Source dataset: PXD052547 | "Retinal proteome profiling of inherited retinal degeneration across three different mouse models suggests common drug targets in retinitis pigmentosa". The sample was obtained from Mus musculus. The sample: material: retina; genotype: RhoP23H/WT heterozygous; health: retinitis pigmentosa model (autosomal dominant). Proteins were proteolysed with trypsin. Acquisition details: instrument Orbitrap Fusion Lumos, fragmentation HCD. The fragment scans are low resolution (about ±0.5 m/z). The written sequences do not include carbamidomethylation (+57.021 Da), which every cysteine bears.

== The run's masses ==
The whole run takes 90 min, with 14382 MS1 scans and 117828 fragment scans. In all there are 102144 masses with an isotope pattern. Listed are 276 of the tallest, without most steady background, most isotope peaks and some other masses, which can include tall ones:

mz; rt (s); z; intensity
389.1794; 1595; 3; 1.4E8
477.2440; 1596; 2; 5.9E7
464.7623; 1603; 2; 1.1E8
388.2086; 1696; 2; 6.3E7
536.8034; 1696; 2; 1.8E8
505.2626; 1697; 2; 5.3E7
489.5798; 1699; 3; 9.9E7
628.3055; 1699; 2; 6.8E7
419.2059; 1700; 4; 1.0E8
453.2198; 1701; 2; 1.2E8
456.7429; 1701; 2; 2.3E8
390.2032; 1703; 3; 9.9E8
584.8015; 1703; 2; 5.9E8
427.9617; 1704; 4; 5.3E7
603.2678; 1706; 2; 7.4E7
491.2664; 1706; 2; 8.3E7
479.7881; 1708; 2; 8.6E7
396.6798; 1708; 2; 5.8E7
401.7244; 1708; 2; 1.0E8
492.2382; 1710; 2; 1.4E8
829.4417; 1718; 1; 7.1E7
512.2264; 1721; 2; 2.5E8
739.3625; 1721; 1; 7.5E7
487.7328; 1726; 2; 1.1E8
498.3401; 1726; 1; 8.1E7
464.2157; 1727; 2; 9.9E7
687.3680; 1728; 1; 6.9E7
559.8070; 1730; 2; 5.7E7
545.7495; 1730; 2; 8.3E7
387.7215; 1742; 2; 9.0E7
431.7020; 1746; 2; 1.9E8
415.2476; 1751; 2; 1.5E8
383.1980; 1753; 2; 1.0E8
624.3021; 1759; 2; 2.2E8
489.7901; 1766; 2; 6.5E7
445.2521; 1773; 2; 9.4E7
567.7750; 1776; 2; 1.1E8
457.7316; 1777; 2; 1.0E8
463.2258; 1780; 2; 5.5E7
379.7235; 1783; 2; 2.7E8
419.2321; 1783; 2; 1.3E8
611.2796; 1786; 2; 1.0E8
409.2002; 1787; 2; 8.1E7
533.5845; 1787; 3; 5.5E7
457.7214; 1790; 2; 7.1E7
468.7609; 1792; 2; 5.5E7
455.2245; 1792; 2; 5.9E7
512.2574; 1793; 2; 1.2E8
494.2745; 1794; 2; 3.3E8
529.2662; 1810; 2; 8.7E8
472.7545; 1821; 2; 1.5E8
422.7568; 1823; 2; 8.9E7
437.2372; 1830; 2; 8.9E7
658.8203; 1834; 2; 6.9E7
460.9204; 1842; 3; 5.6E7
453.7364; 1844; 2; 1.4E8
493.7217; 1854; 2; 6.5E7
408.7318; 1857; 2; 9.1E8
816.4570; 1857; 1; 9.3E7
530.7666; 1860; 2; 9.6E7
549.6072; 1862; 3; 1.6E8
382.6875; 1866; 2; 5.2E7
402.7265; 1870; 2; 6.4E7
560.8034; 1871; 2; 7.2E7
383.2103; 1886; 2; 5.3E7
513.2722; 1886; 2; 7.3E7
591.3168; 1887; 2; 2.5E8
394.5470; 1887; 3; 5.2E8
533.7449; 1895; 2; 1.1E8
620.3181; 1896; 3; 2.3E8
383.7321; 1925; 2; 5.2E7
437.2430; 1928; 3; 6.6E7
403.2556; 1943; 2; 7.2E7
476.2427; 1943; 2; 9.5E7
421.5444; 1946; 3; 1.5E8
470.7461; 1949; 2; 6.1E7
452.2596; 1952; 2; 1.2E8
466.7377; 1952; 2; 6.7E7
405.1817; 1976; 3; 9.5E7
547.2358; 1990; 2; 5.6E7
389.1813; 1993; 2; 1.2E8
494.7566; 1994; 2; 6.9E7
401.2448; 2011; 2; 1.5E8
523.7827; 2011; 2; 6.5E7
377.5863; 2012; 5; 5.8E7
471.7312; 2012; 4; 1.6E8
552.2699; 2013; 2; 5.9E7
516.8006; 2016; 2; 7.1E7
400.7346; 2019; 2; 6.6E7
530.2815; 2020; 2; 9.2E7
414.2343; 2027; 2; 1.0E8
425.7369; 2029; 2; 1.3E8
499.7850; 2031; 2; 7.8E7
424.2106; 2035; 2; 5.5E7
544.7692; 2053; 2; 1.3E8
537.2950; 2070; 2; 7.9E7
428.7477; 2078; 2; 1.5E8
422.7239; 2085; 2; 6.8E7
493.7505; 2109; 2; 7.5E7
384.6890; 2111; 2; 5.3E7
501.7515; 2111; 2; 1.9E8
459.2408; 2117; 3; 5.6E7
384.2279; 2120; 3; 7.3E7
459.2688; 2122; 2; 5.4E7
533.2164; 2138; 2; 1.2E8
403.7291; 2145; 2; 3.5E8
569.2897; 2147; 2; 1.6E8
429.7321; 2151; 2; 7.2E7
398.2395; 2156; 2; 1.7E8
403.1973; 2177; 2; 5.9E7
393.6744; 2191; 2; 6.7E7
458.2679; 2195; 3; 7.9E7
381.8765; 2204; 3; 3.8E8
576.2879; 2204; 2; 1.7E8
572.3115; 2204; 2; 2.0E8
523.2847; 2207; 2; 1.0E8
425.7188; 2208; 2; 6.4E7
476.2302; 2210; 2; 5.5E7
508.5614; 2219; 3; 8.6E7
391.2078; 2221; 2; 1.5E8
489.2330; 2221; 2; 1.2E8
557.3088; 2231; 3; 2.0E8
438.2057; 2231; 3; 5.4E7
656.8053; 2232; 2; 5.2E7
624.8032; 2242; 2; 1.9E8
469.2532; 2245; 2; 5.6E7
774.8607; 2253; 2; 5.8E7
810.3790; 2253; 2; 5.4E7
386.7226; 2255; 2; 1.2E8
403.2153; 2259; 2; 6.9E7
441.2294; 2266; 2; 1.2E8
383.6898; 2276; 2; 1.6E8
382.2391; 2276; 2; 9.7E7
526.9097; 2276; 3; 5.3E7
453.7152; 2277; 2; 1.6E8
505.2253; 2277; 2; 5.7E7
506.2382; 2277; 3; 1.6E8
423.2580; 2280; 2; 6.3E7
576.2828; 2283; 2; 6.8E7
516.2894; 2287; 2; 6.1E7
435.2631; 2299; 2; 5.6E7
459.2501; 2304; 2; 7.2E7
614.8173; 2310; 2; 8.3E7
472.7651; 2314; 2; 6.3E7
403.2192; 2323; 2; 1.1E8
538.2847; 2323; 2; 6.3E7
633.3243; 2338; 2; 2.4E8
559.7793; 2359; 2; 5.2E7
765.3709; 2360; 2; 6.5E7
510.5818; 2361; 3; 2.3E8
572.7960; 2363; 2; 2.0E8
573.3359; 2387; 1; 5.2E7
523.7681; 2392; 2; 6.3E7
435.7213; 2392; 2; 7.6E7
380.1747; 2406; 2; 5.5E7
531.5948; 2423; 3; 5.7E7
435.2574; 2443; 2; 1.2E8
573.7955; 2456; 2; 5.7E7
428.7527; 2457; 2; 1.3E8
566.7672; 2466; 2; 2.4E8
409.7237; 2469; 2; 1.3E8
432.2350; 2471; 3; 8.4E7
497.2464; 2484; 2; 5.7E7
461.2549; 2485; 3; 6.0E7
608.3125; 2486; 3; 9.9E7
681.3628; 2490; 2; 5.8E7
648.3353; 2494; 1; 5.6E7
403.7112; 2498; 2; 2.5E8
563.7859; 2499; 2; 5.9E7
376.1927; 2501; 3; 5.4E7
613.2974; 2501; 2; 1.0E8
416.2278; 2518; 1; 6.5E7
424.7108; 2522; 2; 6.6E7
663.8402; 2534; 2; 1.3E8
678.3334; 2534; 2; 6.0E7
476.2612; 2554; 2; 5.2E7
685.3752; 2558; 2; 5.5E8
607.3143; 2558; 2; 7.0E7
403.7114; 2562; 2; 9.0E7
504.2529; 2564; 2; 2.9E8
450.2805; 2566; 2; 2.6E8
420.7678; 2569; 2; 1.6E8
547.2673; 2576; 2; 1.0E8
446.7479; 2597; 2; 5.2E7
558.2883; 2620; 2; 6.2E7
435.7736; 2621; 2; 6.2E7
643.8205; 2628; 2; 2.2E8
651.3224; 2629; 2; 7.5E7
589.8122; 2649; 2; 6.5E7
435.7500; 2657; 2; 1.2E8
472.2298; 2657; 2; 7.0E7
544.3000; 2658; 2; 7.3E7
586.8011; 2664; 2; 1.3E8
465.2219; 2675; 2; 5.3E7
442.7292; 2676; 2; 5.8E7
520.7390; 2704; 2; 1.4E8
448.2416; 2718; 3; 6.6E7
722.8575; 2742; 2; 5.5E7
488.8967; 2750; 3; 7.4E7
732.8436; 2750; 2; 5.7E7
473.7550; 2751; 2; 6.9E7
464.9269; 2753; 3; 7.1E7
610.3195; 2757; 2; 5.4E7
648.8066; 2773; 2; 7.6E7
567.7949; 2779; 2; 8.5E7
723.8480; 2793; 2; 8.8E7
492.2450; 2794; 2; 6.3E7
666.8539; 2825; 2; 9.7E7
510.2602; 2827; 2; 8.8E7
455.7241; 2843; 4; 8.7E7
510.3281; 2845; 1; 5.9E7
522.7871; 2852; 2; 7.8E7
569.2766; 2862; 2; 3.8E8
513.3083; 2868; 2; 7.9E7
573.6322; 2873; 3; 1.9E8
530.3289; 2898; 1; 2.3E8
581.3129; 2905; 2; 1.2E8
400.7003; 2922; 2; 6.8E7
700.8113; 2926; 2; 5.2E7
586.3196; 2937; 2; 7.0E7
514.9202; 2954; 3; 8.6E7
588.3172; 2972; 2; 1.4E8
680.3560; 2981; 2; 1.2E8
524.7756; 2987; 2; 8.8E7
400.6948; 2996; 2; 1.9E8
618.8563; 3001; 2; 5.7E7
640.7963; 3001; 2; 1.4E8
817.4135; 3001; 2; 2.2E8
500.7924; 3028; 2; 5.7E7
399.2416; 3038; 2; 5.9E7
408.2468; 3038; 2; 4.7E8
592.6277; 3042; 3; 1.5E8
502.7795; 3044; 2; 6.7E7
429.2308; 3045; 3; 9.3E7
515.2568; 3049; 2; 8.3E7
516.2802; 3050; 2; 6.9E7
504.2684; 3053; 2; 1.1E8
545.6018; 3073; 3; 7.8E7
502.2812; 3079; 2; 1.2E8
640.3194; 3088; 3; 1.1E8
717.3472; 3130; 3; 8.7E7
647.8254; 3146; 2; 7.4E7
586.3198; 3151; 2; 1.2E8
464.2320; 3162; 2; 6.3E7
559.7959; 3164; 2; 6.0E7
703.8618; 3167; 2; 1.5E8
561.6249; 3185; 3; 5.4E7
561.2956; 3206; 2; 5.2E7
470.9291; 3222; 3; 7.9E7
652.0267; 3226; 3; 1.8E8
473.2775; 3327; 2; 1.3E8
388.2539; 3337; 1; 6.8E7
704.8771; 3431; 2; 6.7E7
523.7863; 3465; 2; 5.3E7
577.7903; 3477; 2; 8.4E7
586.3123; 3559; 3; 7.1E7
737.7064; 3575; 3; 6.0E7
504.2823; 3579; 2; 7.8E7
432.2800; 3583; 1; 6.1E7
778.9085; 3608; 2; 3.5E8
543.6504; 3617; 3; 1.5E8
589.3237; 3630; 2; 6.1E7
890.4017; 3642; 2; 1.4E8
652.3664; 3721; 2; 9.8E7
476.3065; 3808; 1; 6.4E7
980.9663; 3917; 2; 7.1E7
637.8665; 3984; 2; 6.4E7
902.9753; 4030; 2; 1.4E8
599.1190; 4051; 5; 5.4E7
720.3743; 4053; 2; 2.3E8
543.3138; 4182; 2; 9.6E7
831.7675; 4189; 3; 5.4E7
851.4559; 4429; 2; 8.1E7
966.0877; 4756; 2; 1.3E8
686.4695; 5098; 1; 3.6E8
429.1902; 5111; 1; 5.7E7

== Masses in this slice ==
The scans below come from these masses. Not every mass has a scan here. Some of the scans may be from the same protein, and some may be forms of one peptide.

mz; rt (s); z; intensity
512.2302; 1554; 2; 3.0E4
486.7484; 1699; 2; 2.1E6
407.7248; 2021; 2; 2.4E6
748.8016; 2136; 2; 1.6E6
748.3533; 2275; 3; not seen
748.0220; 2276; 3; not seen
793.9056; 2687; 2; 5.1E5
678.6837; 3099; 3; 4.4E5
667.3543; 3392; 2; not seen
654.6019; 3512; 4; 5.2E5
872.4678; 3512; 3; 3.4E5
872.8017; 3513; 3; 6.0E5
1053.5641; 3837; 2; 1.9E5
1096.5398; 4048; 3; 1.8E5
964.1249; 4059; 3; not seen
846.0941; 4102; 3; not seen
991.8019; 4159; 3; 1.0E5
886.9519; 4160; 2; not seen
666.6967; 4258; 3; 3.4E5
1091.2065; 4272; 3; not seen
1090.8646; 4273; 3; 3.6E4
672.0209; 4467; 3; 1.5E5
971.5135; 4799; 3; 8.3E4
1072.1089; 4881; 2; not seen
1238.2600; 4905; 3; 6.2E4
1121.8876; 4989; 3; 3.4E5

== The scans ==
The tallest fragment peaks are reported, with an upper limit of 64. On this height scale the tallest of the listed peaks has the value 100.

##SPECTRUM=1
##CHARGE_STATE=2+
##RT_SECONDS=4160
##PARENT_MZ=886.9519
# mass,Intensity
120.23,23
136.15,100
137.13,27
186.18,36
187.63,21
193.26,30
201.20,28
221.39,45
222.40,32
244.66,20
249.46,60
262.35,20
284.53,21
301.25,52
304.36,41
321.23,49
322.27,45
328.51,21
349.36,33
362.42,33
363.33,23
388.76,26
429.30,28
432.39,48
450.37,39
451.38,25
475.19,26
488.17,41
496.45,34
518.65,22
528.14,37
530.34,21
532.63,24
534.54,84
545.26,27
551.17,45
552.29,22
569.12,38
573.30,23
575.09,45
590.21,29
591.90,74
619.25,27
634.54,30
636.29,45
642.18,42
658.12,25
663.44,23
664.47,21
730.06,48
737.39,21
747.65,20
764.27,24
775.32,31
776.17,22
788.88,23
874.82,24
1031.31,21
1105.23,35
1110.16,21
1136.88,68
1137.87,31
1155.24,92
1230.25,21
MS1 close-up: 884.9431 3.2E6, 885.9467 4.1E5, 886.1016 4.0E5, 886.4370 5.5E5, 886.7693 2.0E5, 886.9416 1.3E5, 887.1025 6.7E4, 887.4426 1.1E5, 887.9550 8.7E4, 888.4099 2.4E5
Rank 1: VPPASPSSHSLAPPSGER
Confidence: 65%
Also possible: none of these - 35%
Source protein: MAP/microtubule affinity-regulating kinase 4 (Mark4, Q8CIP4), if the peptide is right
Annotated peaks: 304.36 (y2) | 545.26 (y5) | 569.12 (y11++) | 636.29 (b7) | 642.18 (y6) | 663.44 (b14++) | 788.88 (y16++)

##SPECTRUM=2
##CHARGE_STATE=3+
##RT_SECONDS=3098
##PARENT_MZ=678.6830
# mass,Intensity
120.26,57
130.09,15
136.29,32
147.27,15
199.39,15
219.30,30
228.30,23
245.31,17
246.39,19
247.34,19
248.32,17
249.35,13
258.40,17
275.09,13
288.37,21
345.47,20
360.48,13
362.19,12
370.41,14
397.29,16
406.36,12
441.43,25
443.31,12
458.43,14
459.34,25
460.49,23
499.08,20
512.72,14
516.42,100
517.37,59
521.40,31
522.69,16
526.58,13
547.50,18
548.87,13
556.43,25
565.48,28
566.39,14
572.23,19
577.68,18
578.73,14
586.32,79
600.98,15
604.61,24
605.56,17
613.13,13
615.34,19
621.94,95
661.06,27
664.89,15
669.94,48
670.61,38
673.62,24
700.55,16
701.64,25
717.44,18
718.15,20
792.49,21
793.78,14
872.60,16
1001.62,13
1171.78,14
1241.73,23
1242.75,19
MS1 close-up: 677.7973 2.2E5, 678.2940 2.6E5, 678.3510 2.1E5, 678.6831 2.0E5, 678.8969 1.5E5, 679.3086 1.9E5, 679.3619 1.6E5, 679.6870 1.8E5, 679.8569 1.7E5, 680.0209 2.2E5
Rank 1: VFLRPSPEDEAIYGPNTK picked at isotope +1
Confidence: 60%
Also possible: VFLR[Deamidated]PSPEDEAIYGPNTK - 15%; none of these - 25%
Source protein: Tight junction protein 2 (Tjp2, Q9Z0U1), if the peptide is right
Annotated peaks (best match): 120.26 (imm(F)) | 136.29 (imm(Y)) | 147.27 (y1) | 219.30 (a2) | 362.19 (y3) | 459.34 (y4) | 516.42 (b4 or y5) | 521.40 (b9++) | 700.55 (b6) | 792.49 (y7) | 1241.73 (b11) | 1242.75 (b11 13C)

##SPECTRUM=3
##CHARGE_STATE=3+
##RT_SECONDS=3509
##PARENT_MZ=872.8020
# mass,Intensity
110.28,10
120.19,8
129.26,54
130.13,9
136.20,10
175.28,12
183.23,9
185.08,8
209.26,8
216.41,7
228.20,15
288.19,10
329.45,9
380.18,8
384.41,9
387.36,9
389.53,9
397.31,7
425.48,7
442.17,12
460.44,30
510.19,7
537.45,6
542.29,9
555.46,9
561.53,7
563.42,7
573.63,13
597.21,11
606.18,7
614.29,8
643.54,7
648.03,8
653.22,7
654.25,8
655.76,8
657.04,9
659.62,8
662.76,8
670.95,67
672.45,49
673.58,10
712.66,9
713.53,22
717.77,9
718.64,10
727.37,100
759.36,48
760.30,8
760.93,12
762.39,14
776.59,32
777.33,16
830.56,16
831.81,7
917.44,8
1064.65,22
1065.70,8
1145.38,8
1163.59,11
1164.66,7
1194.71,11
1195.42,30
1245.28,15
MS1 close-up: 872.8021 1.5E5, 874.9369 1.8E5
Rank 1: KVTSVVFHPSQELVFSASPDATIR picked at isotope +1
Confidence: 70%
Also possible: KVTSVVFHPSQ[Deamidated]ELVFSASPDATIR - 10%; none of these - 20%
Source protein: Pre-mRNA-processing factor 19 (Prpf19, Q99KP6), if the peptide is right
Annotated peaks (best match): 110.28 (imm(H)) | 120.19 (imm(F)) | 175.28 (y1) | 228.20 (b2) | 288.19 (y2) | 329.45 (b3) | 380.18 (y7++) | 389.53 (y3) | 460.44 (y4) | 606.18 (b11++) | 672.45 (y6) | 673.58 (y6 13C) | 727.37 (b13++) | 759.36 (y7) | 760.30 (y7 13C) | 776.59 (b14++) | 830.56 (y8) | 917.44 (y9) | 1064.65 (y10) | 1163.59 (y11) | 1194.71 (y22++)

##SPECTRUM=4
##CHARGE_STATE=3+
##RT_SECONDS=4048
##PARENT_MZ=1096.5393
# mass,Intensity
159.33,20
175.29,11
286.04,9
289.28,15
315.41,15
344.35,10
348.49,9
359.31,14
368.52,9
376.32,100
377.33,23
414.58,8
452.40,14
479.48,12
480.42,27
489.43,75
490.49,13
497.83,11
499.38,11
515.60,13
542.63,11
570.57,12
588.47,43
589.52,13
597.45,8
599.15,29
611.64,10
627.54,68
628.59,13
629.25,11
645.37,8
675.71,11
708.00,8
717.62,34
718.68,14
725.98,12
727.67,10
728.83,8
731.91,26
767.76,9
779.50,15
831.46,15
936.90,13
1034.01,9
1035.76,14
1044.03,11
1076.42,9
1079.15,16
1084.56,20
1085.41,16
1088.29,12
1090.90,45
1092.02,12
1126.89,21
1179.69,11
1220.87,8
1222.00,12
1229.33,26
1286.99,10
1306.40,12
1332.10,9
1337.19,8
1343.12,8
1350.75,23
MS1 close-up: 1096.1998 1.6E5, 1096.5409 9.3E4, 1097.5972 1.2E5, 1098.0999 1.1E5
Rank 1: LNDHFPLVVWQTGSGTQTN[Deamidated]M[Oxidation]NVNEVISNR
Confidence: 25%
Also possible: LNDHFPLVVWQTGSGTQTNM[Oxidation]N[Deamidated]VNEVISNR - 20%; LNDHFPLVVWQTGSGTQTNM[Oxidation]NVNEVISNR picked at isotope +1 - 20%; LNDHFPLVVWQ[Deamidated]TGSGTQTNM[Oxidation]NVNEVISNR - 15%; none of these - 20%
Source protein: Fumarate hydratase, mitochondrial (Fh, P97807)
Annotated peaks (best match): 159.33 (imm(W)) | 175.29 (y1) | 289.28 (y2) | 315.41 (a3) | 359.31 (y3-NH3 or y6++) | 376.32 (y3) | 377.33 (y3 13C) | 452.40 (a4) | 480.42 (b4) | 489.43 (y4) | 490.49 (y4 13C) | 570.57 (y5-H2O) | 588.47 (y5) | 589.52 (y5 13C) | 611.64 (b10++) | 627.54 (b5) | 628.59 (b5 13C) | 675.71 (b11++) | 717.62 (y6) | 718.68 (y6 13C) | 725.98 (b12++) | 831.46 (y7) | 1034.01 (y19++) | 1035.76 (b9) | 1090.90 (precursor-H2O+++) | 1179.69 (b21++) | 1229.33 (b22++) | 1350.75 (b24++)

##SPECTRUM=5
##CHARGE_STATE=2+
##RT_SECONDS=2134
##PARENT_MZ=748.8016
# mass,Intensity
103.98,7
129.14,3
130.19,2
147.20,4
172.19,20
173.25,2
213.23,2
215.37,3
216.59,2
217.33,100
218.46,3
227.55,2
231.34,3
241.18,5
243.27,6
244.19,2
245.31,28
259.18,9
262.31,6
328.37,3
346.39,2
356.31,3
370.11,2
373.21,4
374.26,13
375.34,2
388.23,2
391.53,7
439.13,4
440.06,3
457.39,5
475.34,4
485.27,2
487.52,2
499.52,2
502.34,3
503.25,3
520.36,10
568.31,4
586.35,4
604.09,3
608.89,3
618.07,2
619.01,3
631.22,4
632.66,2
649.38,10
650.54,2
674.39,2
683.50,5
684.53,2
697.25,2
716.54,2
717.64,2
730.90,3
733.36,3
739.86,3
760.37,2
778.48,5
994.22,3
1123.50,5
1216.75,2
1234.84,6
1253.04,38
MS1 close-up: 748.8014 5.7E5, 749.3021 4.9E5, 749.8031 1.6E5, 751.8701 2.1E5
Rank 1: MIEEDTEEEEDK
Confidence: 99%
Source protein: Complexin-3 (Cplx3, Q8R1B5)
Annotated peaks: 129.14 (y1-H2O) | 147.20 (y1) | 217.33 (a2) | 245.31 (b2) | 262.31 (y2) | 356.31 (b3-H2O) | 373.21 (y3-H2O) | 374.26 (b3) | 375.34 (b3 13C) | 475.34 (a4) | 502.34 (y4-H2O) | 520.36 (y4) | 649.38 (y5) | 650.54 (y5 13C) | 683.50 (y11++) | 739.86 (precursor-H2O++) | 760.37 (y6-H2O) | 778.48 (y6) | 1123.50 (y9)

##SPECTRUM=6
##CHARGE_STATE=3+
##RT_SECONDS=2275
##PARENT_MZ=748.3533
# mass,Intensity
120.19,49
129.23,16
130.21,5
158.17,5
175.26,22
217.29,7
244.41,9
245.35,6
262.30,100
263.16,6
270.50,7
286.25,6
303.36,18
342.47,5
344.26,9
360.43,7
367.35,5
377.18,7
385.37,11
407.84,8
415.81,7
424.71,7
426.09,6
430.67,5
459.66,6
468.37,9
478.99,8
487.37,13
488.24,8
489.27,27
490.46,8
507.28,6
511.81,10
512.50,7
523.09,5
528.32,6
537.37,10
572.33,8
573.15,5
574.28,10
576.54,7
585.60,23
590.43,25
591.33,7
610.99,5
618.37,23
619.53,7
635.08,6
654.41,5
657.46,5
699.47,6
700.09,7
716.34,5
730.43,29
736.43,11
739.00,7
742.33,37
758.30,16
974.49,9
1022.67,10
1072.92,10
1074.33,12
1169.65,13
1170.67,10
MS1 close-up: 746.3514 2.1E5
Rank 1: KGSSETPATDVFSSTEEGEKR picked at isotope +1
Confidence: 90%
Source protein: 26S proteasome non-ATPase regulatory subunit 12 (Psmd12, Q9D8W5)
Annotated peaks: 120.19 (imm(F)) | 175.26 (y1) | 286.25 (y2-NH3) | 303.36 (y2) | 344.26 (b7++) | 360.43 (b4) | 468.37 (y8++) | 478.99 (b10-H2O++) | 489.27 (y4 or b5) | 511.81 (y9++) | 537.37 (b11++) | 572.33 (b6-H2O) | 585.60 (y10++ or y16+++) | 590.43 (b6) | 591.33 (b6 13C) | 610.99 (b12++) | 618.37 (y5) | 619.53 (y5 13C) | 635.08 (y11++) | 654.41 (b13++) | 730.43 (y6-NH3 or a8) | 742.33 (precursor-H2O+++) | 758.30 (b8) | 974.49 (b10) | 1022.67 (y9) | 1169.65 (y10) | 1170.67 (y10 13C)

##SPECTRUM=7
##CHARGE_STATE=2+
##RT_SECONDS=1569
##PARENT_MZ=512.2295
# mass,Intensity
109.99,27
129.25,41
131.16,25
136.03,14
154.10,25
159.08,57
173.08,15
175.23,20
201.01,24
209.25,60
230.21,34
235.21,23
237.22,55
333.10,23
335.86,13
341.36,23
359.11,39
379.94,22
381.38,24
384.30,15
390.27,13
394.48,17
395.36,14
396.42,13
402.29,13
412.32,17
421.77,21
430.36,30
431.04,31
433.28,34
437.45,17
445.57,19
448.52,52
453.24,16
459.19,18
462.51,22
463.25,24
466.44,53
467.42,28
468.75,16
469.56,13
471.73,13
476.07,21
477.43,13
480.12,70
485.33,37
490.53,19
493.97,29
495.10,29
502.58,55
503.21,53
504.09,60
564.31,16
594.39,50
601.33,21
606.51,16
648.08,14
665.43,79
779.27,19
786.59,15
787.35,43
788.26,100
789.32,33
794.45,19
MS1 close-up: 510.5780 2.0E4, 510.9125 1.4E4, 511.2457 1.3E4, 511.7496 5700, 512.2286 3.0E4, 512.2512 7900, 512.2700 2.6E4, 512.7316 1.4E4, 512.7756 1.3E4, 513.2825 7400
Rank 1: SAAEAQGM[Oxidation]SR
Confidence: 99%
Source protein: Complexin-3 (Cplx3, Q8R1B5)
Annotated peaks: 131.16 (a2) | 159.08 (b2) | 175.23 (y1) | 230.21 (b3) | 341.36 (b4-H2O) | 359.11 (b4) | 412.32 (b5-H2O) | 430.36 (b5) | 433.28 (y8++) | 466.44 (y4) | 503.21 (precursor-H2O++) | 594.39 (y5) | 665.43 (y6) | 794.45 (y7)

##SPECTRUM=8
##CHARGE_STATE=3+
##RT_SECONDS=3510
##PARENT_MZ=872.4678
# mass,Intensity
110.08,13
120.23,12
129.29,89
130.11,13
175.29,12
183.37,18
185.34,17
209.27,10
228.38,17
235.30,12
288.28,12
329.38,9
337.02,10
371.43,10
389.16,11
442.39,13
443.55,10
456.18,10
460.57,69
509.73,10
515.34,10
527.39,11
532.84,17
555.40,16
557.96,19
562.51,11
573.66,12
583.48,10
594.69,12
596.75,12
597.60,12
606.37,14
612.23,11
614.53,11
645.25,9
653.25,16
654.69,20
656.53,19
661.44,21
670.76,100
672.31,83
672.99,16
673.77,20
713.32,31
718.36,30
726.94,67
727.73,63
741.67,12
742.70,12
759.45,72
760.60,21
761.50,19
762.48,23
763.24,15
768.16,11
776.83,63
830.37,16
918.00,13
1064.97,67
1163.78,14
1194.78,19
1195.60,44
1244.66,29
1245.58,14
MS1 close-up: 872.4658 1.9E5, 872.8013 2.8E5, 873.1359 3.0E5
Rank 1: KVTSVVFHPSQELVFSASPDATIR
Confidence: 99%
Source protein: Pre-mRNA-processing factor 19 (Prpf19, Q99KP6)
Annotated peaks: 110.08 (imm(H)) | 120.23 (imm(F)) | 175.29 (y1) | 228.38 (b2) | 288.28 (y2) | 329.38 (b3) | 337.02 (y6++) | 442.39 (y4-H2O) | 460.57 (y4) | 515.34 (b5) | 614.53 (b6) | 661.44 (b12-H2O++) | 670.76 (b12++) | 672.31 (y6) | 726.94 (b13++) | 759.45 (y7) | 760.60 (y7 13C) | 776.83 (b14++) | 1163.78 (y11) | 1194.78 (y22++)

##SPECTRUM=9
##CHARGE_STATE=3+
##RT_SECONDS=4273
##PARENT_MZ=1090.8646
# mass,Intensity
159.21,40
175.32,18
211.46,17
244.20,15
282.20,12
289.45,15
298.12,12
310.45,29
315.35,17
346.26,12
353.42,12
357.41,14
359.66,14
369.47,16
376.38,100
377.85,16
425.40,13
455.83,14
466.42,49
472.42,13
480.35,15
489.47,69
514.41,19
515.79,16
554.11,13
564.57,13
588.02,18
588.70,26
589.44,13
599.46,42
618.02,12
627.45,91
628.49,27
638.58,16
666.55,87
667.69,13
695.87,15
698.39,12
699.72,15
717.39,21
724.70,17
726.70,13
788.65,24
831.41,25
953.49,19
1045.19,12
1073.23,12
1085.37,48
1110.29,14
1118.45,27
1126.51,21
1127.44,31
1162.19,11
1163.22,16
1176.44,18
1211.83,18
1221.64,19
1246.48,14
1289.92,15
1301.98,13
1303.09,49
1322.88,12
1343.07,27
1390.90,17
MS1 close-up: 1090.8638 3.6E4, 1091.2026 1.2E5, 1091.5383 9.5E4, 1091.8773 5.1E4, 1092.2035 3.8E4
Rank 1: LNDHFPLVVWQTGSGTQTNMNVNEVISNR
Confidence: 90%
Source protein: Fumarate hydratase, mitochondrial (Fh, P97807)
Annotated peaks: 159.21 (imm(W)) | 175.32 (y1) | 289.45 (y2) | 315.35 (a3) | 376.38 (y3) | 472.42 (y4-NH3) | 480.35 (b4) | 489.47 (y4) | 627.45 (b5) | 628.49 (b5 13C) | 695.87 (y12++) | 717.39 (y6) | 831.41 (y7) | 1118.45 (y20++) | 1162.19 (b21-H2O++) | 1211.83 (b22-H2O++) | 1221.64 (b10) | 1289.92 (y11) | 1322.88 (y24++) | 1390.90 (y12)

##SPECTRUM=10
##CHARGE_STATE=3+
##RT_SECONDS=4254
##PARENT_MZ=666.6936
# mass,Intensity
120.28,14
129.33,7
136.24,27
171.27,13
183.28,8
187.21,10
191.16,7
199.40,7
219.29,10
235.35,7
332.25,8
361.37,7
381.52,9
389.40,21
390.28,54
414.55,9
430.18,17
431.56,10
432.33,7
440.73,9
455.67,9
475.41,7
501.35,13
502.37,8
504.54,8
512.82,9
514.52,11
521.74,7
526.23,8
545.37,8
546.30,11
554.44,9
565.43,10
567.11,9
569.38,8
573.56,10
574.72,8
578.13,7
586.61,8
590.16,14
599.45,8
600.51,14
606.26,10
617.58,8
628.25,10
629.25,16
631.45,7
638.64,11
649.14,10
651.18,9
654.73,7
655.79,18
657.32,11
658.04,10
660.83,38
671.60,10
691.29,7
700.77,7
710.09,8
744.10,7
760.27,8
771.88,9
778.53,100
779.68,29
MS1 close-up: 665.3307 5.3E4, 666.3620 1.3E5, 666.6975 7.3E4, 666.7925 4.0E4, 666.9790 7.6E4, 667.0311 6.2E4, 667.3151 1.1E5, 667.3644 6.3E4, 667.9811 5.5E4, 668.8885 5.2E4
Rank 1: unknown

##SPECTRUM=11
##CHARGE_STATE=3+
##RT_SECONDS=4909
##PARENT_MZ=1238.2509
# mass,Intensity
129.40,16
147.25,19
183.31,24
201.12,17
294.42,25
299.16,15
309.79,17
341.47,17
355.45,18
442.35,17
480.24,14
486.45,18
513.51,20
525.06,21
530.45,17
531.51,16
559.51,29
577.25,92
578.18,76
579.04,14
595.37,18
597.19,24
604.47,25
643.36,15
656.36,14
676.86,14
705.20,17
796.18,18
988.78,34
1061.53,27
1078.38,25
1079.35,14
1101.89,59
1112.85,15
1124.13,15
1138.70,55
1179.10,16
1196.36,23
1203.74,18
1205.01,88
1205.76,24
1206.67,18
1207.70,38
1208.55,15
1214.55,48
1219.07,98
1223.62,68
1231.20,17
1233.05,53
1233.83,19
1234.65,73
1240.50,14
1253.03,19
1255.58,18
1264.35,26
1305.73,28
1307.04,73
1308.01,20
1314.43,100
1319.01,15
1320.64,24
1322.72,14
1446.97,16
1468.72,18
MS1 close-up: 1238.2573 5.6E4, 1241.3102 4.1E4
Rank 1: KIGYNPDTVAFVPISGWNGDNM[Oxidation]LEPSAN[Deamidated]MPWFK
Confidence: 75%
Also possible: none of these - 25%
Source protein: Elongation factor 1-alpha 1 (Eef1a1, P10126), if the peptide is right
Annotated peaks: 147.25 (y1) | 294.42 (y2) | 299.16 (b3) | 480.24 (y3) | 530.45 (b10++) | 577.25 (y4) | 656.36 (b6-NH3) | 988.78 (b9) | 1061.53 (y9-NH3) | 1078.38 (y9) | 1079.35 (y9 13C) | 1205.01 (y21++) | 1207.70 (y10) | 1208.55 (y10 13C) | 1305.73 (b12) | 1320.64 (y11)

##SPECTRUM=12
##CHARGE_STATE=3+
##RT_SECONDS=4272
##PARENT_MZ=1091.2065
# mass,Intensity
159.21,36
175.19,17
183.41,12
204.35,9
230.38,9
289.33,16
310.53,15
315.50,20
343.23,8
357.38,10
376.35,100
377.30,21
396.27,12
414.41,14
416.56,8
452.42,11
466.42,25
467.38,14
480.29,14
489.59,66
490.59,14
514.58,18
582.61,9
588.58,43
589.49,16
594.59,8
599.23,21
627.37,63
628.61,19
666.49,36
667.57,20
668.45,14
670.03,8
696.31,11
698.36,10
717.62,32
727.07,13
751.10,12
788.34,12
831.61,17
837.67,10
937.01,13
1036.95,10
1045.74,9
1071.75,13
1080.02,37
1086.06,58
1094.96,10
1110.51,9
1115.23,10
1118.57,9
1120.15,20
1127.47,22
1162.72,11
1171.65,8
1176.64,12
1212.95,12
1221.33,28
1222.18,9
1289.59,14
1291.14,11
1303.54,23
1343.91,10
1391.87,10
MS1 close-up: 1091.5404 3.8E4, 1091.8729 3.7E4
Rank 1: LNDHFPLVVWQTGSGTQTNMNVNEVISNR picked at isotope +1
Confidence: 75%
Also possible: LNDHFPLVVWQTGSGTQTNMN[Deamidated]VNEVISNR - 10%; none of these - 15%
Source protein: Fumarate hydratase, mitochondrial (Fh, P97807)
Annotated peaks (best match): 159.21 (imm(W)) | 175.19 (y1) | 289.33 (y2) | 343.23 (b3) | 376.35 (y3) | 377.30 (y3 13C) | 416.56 (y7++) | 452.42 (a4) | 480.29 (b4) | 489.59 (y4) | 490.59 (y4 13C) | 588.58 (y5) | 589.49 (y5 13C) | 627.37 (b5) | 717.62 (y6) | 831.61 (y7) | 837.67 (b7) | 1118.57 (y20++) | 1289.59 (y11) | 1391.87 (b25++)

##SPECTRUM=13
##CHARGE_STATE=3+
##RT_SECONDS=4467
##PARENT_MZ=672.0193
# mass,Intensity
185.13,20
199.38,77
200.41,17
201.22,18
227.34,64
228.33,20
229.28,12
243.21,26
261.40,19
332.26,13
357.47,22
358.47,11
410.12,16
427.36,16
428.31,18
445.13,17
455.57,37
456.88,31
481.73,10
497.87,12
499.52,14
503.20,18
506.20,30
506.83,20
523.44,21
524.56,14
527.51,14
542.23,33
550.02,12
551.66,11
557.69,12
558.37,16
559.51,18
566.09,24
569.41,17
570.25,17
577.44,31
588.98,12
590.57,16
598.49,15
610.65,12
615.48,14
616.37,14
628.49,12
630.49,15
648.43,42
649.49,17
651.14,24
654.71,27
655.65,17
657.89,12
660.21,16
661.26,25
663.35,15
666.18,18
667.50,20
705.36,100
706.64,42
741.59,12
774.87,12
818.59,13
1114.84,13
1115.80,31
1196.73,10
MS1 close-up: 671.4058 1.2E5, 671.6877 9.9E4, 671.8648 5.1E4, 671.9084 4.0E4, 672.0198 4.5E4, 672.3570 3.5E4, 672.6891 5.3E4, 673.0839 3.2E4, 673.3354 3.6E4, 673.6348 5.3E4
Rank 1: IGPSILNSDLANLGAECLR picked at isotope +1
Confidence: 30%
Also possible: IGPSILN[Deamidated]SDLANLGAECLR - 10%; none of these - 60%
Source protein: Ribulose-phosphate 3-epimerase (Rpe, Q8VEE0), if the peptide is right
Annotated peaks (best match): 506.20 (b10++) | 577.44 (y4) | 598.49 (b12++) | 616.37 (y11++) | 630.49 (y5-H2O) | 648.43 (y5) | 649.49 (y5 13C) | 660.21 (y12++) | 667.50 (a7) | 705.36 (y6) | 818.59 (y7)

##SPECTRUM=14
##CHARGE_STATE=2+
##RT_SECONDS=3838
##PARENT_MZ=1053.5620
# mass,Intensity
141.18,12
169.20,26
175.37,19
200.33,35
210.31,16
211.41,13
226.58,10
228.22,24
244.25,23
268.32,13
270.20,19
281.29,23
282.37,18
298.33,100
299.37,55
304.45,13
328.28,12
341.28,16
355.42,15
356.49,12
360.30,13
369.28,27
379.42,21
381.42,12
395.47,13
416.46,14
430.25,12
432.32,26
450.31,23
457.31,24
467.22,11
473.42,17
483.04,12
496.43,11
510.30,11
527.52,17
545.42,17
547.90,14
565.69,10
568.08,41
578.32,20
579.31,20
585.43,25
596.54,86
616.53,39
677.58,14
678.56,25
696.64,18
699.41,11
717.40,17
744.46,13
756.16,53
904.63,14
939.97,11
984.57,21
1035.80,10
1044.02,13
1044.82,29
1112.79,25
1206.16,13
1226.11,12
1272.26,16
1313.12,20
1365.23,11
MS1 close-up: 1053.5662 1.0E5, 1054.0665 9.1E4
Rank 1: QVAPAEPTSIQGPLTALQER
Confidence: 99%
Source protein: Arrestin-C (Arr3, Q9EQP6)
Annotated peaks: 175.37 (y1) | 200.33 (a2) | 210.31 (b2-H2O) | 228.22 (b2) | 281.29 (b3-H2O) | 304.45 (y2) | 379.42 (b4-NH3) | 432.32 (y3) | 450.31 (b5-NH3) | 467.22 (b5) | 527.52 (y4-H2O) | 545.42 (y4) | 578.32 (b6-H2O) | 596.54 (b6) | 616.53 (y5) | 717.40 (y6) | 756.16 (y14++) | 904.63 (y17++) | 984.57 (y9) | 1044.82 (precursor-H2O++) | 1112.79 (y10) | 1226.11 (y11) | 1313.12 (y12)

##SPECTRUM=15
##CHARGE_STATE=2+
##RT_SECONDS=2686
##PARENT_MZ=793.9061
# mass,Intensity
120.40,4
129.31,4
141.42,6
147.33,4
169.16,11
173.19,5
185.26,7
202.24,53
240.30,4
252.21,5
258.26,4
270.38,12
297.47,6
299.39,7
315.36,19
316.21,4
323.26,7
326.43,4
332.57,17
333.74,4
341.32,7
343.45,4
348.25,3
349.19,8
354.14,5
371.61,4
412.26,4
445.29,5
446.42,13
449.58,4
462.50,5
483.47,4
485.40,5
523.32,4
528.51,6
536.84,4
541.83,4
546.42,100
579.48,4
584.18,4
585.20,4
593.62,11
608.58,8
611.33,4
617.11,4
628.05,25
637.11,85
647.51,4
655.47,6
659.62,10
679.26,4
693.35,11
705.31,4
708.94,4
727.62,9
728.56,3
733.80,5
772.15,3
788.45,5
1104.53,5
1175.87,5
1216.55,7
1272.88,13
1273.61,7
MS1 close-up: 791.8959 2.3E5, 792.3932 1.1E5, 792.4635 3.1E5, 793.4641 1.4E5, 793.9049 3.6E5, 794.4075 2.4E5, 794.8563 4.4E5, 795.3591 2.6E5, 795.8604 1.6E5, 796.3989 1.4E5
Rank 1: SNLPATAGSEIPGGSTK
Confidence: 99%
Source protein: Tight junction protein 2 (Tjp2, Q9Z0U1)
Annotated peaks: 129.31 (y1-H2O) | 147.33 (y1) | 185.26 (b2-NH3) | 202.24 (b2) | 315.36 (b3) | 412.26 (b4) | 483.47 (b5) | 528.51 (y6-H2O) | 546.42 (y6) | 628.05 (y14-H2O++) | 637.11 (y14++) | 655.47 (b7) | 659.62 (y7) | 693.35 (y15++) | 1175.87 (y13) | 1272.88 (y14)

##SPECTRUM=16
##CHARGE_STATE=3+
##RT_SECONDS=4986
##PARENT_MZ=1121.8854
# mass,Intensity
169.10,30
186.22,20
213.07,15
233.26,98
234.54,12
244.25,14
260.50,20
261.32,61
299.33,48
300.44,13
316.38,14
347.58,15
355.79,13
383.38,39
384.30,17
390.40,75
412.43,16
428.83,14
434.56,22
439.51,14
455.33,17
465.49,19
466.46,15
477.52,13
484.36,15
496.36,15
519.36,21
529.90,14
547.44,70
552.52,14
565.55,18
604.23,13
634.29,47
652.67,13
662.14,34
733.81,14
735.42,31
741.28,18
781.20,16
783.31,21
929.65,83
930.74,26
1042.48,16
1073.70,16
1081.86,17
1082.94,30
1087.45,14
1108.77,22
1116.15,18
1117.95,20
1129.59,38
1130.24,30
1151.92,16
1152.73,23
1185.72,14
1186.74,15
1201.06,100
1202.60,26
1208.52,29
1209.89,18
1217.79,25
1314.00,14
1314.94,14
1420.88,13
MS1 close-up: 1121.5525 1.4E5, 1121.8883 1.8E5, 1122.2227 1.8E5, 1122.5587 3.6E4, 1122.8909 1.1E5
Rank 1: M[Oxidation]IEEDTEEEEDKASVLGQLASLPGLDLSSLK picked at isotope +1
Confidence: 90%
Source protein: Complexin-3 (Cplx3, Q8R1B5)
Annotated peaks: 233.26 (a2) | 260.50 (y2 or b4++) | 261.32 (b2) | 347.58 (y3) | 390.40 (b3) | 434.56 (y4) | 465.49 (y9++) | 519.36 (b4) | 547.44 (y5) | 565.55 (y11++) | 634.29 (b5) | 735.42 (b6) | 741.28 (y15-H2O++) | 929.65 (y9) | 930.74 (y9 13C) | 1108.77 (b20-H2O++) | 1117.95 (b20++) | 1129.59 (y11) | 1185.72 (y23++) | 1201.06 (y12) | 1217.79 (b22++) | 1314.00 (y13) | 1314.94 (y25++)

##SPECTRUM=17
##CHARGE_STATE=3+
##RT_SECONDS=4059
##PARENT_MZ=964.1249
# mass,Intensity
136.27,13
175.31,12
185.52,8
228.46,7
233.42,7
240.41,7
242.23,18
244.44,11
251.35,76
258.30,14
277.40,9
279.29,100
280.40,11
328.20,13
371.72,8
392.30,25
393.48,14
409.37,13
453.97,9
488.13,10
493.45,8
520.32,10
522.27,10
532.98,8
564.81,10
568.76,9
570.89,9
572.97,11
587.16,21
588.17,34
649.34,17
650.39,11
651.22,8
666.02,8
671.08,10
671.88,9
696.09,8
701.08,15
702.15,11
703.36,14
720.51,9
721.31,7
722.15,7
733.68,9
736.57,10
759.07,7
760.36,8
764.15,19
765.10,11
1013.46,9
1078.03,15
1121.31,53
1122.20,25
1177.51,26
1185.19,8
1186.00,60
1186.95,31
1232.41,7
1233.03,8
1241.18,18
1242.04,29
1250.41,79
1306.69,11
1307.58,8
Rank 1: DYIQESENIASLHN[Deamidated]QITACDAVLER
Confidence: 30%
Also possible: DYIQESEN[Deamidated]IASLHNQITACDAVLER - 30%; DYIQESENIASLHNQ[Deamidated]ITACDAVLER - 20%; none of these - 20%
Source protein: Vacuolar protein sorting-associated protein 52 homolog (Vps52, Q8C754), if the peptide is right
Annotated peaks (best match): 136.27 (imm(Y)) | 175.31 (y1) | 251.35 (a2) | 279.29 (b2) | 392.30 (b3) | 520.32 (b4) | 649.34 (b5) | 696.09 (y12++) | 736.57 (b6) | 1013.46 (y18++) | 1078.03 (y19++) | 1121.31 (y20++) | 1186.00 (y21++) | 1241.18 (y22-H2O++) | 1250.41 (y22++) | 1306.69 (y23++)

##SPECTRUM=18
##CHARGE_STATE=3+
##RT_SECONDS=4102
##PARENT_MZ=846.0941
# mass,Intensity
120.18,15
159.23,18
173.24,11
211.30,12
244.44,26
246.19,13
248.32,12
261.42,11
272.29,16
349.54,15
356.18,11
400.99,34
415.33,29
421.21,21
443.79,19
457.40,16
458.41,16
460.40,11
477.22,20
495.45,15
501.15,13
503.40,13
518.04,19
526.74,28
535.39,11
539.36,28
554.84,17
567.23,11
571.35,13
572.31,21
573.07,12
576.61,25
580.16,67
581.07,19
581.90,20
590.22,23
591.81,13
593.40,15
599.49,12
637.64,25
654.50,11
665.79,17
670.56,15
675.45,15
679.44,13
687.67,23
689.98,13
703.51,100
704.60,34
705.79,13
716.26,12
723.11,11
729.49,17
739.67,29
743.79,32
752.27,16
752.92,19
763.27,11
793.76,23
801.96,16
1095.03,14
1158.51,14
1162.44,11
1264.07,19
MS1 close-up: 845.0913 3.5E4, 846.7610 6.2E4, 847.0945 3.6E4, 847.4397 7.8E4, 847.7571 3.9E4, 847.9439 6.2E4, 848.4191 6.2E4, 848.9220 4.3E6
Rank 1: THHDVIPISCLTEFPNVVQMAK
Confidence: 99%
Source protein: Rap1 GTPase-activating protein 1 (Rap1gap, A2ALS5)
Annotated peaks: 120.18 (imm(F)) | 211.30 (a2) | 246.19 (b4++) | 400.99 (b7++) | 457.40 (b8++) | 460.40 (y4-NH3) | 477.22 (y4) | 501.15 (b9++) | 576.61 (y5) | 581.90 (y10++) | 590.22 (b5) | 637.64 (b11++) | 675.45 (y6) | 703.51 (b6) | 704.60 (b6 13C) | 743.79 (b13-H2O++) | 1095.03 (b19++)

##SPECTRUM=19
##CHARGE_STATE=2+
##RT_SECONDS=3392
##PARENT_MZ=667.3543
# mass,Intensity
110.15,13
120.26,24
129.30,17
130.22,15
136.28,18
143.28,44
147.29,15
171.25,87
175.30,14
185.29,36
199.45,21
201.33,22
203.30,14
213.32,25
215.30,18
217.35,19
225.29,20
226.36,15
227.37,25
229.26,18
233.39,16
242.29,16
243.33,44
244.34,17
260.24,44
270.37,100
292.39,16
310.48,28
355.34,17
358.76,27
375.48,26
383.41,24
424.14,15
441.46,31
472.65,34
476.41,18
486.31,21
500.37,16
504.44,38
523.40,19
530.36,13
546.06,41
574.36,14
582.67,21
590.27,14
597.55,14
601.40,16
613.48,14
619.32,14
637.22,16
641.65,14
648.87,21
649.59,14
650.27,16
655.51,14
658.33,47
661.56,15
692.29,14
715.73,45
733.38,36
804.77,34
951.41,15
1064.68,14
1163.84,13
Rank 1: AVVIFANDEDIK
Confidence: 99%
Source protein: Metabotropic glutamate receptor 7 (Grm7, Q68ED2)
Annotated peaks: 120.26 (imm(F)) | 129.30 (y1-H2O) | 143.28 (a2) | 147.29 (y1) | 171.25 (b2) | 242.29 (a3 or y2-H2O) | 243.33 (y2-NH3) | 260.24 (y2) | 270.37 (b3) | 355.34 (a4) | 375.48 (y3) | 383.41 (b4) | 476.41 (y8++) | 504.44 (y4) | 530.36 (b5) | 582.67 (y10++) | 601.40 (b6 or y5-H2O) | 619.32 (y5) | 658.33 (precursor-H2O++) | 715.73 (b7) | 733.38 (y6) | 804.77 (y7) | 951.41 (y8) | 1064.68 (y9) | 1163.84 (y10)

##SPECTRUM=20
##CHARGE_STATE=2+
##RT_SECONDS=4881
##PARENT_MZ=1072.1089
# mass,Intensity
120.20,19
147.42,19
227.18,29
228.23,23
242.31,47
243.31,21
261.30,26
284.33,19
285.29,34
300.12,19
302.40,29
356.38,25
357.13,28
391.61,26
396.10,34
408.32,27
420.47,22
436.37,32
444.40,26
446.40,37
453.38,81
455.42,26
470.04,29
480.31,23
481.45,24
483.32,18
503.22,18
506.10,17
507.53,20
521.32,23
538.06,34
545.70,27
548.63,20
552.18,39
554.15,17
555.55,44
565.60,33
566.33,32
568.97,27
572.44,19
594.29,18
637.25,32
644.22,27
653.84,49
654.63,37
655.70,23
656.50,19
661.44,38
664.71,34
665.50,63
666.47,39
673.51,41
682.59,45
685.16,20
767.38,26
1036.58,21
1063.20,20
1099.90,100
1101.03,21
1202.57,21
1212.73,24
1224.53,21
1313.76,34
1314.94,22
Rank 1: LNGQGLVFTLPLTDQVSVIK picked at isotope +1
Confidence: 80%
Also possible: none of these - 20%
Source protein: Splicing factor 3A subunit 1 (Sf3a1, Q8K4Z5), if the peptide is right
Annotated peaks: 120.20 (imm(F)) | 147.42 (y1) | 242.31 (y2-H2O) | 285.29 (b3) | 446.40 (y4) | 453.38 (b5-NH3) | 545.70 (y5) | 566.33 (b6-NH3) | 665.50 (b7-NH3) | 673.51 (y6) | 682.59 (b7) | 1099.90 (y10) | 1101.03 (y10 13C) | 1212.73 (y11) | 1313.76 (y12) | 1314.94 (y12 13C)

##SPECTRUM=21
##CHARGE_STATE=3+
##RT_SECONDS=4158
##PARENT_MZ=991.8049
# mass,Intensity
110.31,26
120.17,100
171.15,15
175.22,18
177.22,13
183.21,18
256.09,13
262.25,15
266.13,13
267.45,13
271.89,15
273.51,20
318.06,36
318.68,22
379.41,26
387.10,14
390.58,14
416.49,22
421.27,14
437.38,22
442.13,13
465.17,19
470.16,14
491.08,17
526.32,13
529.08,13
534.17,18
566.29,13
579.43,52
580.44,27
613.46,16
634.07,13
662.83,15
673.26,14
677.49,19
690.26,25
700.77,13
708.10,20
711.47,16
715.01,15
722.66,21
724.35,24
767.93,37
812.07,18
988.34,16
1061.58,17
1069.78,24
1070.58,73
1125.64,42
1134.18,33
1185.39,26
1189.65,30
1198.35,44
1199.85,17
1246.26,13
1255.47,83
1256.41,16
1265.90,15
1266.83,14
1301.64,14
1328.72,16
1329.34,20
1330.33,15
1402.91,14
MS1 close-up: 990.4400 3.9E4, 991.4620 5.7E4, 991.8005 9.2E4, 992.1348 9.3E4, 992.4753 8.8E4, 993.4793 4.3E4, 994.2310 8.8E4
Rank 1: IGFFNQQYAEQLHMEETPTEYLQR picked at isotope +1
Confidence: 20%
Also possible: IGFFNQQYAEQLHMEETPTEYLQ[Deamidated]R - 20%; IGFFNQQ[Deamidated]YAEQLHMEETPTEYLQR - 15%; IGFFN[Deamidated]QQYAEQLHMEETPTEYLQR - 10%; none of these - 35%
Source protein: ATP-binding cassette sub-family F member 1 (Abcf1, Q6P542), if the peptide is right
Annotated peaks (best match): 110.31 (imm(H)) | 120.17 (imm(F)) | 171.15 (b2) | 175.22 (y1) | 318.06 (b3) | 416.49 (y3) | 437.38 (a4) | 465.17 (b4) | 579.43 (y4 or b5) | 711.47 (b12-H2O++) | 988.34 (y16++) | 1069.78 (y17++ or b9) | 1265.90 (y10) | 1266.83 (y10 13C)

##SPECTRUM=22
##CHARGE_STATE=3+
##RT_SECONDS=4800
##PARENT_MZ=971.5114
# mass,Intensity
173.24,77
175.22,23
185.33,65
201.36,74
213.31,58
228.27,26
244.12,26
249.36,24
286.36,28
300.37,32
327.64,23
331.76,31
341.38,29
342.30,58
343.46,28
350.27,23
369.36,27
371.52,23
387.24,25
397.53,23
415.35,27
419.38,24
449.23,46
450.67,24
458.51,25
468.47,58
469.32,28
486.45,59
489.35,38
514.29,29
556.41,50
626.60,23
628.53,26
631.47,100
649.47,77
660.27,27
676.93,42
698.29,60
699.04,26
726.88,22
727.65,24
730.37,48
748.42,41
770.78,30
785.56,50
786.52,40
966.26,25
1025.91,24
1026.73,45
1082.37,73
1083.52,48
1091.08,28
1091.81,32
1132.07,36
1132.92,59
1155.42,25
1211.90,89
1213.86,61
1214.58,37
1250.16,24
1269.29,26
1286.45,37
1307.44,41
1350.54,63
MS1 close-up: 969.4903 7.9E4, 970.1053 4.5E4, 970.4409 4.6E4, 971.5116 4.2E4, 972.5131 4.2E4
Rank 1: SIVDAYVLLNLGDSVTTDHISPAGNIAR picked at isotope +1
Confidence: 85%
Also possible: none of these - 15%
Source protein: Cytoplasmic aconitate hydratase (Aco1, P28271)
Annotated peaks: 173.24 (a2) | 175.22 (y1) | 201.36 (b2) | 228.27 (y2-H2O) | 300.37 (b3) | 341.38 (y3-H2O) | 415.35 (b4) | 486.45 (b5) | 626.60 (y12++) | 631.47 (b6-H2O) | 649.47 (b6) | 676.93 (y13++) | 698.29 (y7) | 726.88 (y14++) | 748.42 (b7) | 785.56 (y8) | 1132.07 (y22++) | 1213.86 (y23++)

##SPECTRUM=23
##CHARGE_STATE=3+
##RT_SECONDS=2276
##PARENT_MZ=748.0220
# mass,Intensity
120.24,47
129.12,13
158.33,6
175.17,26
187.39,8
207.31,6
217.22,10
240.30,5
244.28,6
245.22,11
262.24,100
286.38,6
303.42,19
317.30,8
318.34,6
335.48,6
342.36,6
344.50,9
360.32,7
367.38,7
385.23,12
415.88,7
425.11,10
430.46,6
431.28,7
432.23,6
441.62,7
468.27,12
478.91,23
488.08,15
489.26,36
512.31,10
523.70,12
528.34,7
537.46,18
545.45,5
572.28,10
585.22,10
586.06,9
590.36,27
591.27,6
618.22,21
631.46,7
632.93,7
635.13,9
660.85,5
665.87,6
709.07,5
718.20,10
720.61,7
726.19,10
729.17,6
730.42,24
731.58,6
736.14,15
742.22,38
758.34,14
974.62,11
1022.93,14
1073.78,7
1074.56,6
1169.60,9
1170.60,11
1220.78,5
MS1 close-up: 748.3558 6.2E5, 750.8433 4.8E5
Rank 1: KGSSETPATDVFSSTEEGEKR
Confidence: 99%
Source protein: 26S proteasome non-ATPase regulatory subunit 12 (Psmd12, Q9D8W5)
Annotated peaks: 120.24 (imm(F)) | 175.17 (y1) | 303.42 (y2) | 342.36 (b4-H2O) | 344.50 (b7++) | 360.32 (b4) | 425.11 (y7++) | 430.46 (b9++) | 468.27 (y8++) | 478.91 (b10-H2O++) | 488.08 (b10++) | 489.26 (y4 or b5) | 528.34 (b11-H2O++) | 537.46 (b11++) | 572.28 (b6-H2O) | 585.22 (y10++) | 590.36 (b6) | 591.27 (b6 13C) | 618.22 (y5) | 635.13 (y11++) | 730.42 (y6-NH3 or a8) | 742.22 (precursor-H2O+++) | 758.34 (b8) | 974.62 (b10) | 1169.60 (y10) | 1220.78 (b12)

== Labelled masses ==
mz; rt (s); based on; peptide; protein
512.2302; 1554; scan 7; SAAEAQGM[Oxidation]SR; Cplx3
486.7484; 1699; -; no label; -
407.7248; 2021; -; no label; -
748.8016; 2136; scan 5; MIEEDTEEEEDK; Cplx3
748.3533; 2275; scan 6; KGSSETPATDVFSSTEEGEKR picked at isotope +1; Psmd12
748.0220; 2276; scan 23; KGSSETPATDVFSSTEEGEKR; Psmd12
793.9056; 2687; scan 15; SNLPATAGSEIPGGSTK; Tjp2
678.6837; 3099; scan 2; VFLRPSPEDEAIYGPNTK picked at isotope +1 (uncertain); Tjp2, if the peptide is right
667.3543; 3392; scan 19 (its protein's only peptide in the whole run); AVVIFANDEDIK; Grm7 (rests on one peptide)
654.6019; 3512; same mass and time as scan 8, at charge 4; KVTSVVFHPSQELVFSASPDATIR; Prpf19
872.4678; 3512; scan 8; KVTSVVFHPSQELVFSASPDATIR; Prpf19
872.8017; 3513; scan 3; KVTSVVFHPSQELVFSASPDATIR picked at isotope +1 (uncertain); Prpf19, if the peptide is right
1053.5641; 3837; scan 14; QVAPAEPTSIQGPLTALQER; Arr3
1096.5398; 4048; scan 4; LNDHFPLVVWQTGSGTQTN[Deamidated]M[Oxidation]NVNEVISNR (modification uncertain); Fh
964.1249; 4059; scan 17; DYIQESENIASLHN[Deamidated]QITACDAVLER (only a guess); Vps52, if the peptide is right
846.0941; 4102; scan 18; THHDVIPISCLTEFPNVVQMAK; Rap1gap
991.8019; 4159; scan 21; IGFFNQQYAEQLHMEETPTEYLQR picked at isotope +1 (only a guess); Abcf1, if the peptide is right
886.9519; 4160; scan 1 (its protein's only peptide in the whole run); VPPASPSSHSLAPPSGER (uncertain); Mark4, if the peptide is right (rests on one peptide)
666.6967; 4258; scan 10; no label; -
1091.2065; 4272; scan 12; LNDHFPLVVWQTGSGTQTNMNVNEVISNR picked at isotope +1 (uncertain); Fh
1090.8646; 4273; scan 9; LNDHFPLVVWQTGSGTQTNMNVNEVISNR; Fh
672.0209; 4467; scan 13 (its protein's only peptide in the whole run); IGPSILNSDLANLGAECLR picked at isotope +1 (only a guess); Rpe, if the peptide is right (rests on one peptide)
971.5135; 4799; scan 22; SIVDAYVLLNLGDSVTTDHISPAGNIAR picked at isotope +1; Aco1
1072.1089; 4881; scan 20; LNGQGLVFTLPLTDQVSVIK picked at isotope +1 (uncertain); Sf3a1, if the peptide is right
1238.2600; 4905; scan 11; KIGYNPDTVAFVPISGWNGDNM[Oxidation]LEPSAN[Deamidated]MPWFK (uncertain); Eef1a1, if the peptide is right
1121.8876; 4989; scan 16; M[Oxidation]IEEDTEEEEDKASVLGQLASLPGLDLSSLK picked at isotope +1; Cplx3

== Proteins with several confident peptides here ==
- Scans 5, 7 and 16: 3 peptides of Complexin-3 (Cplx3, Q8R1B5). These scans cover residues 32-41 and 108-138 of its 158 residues.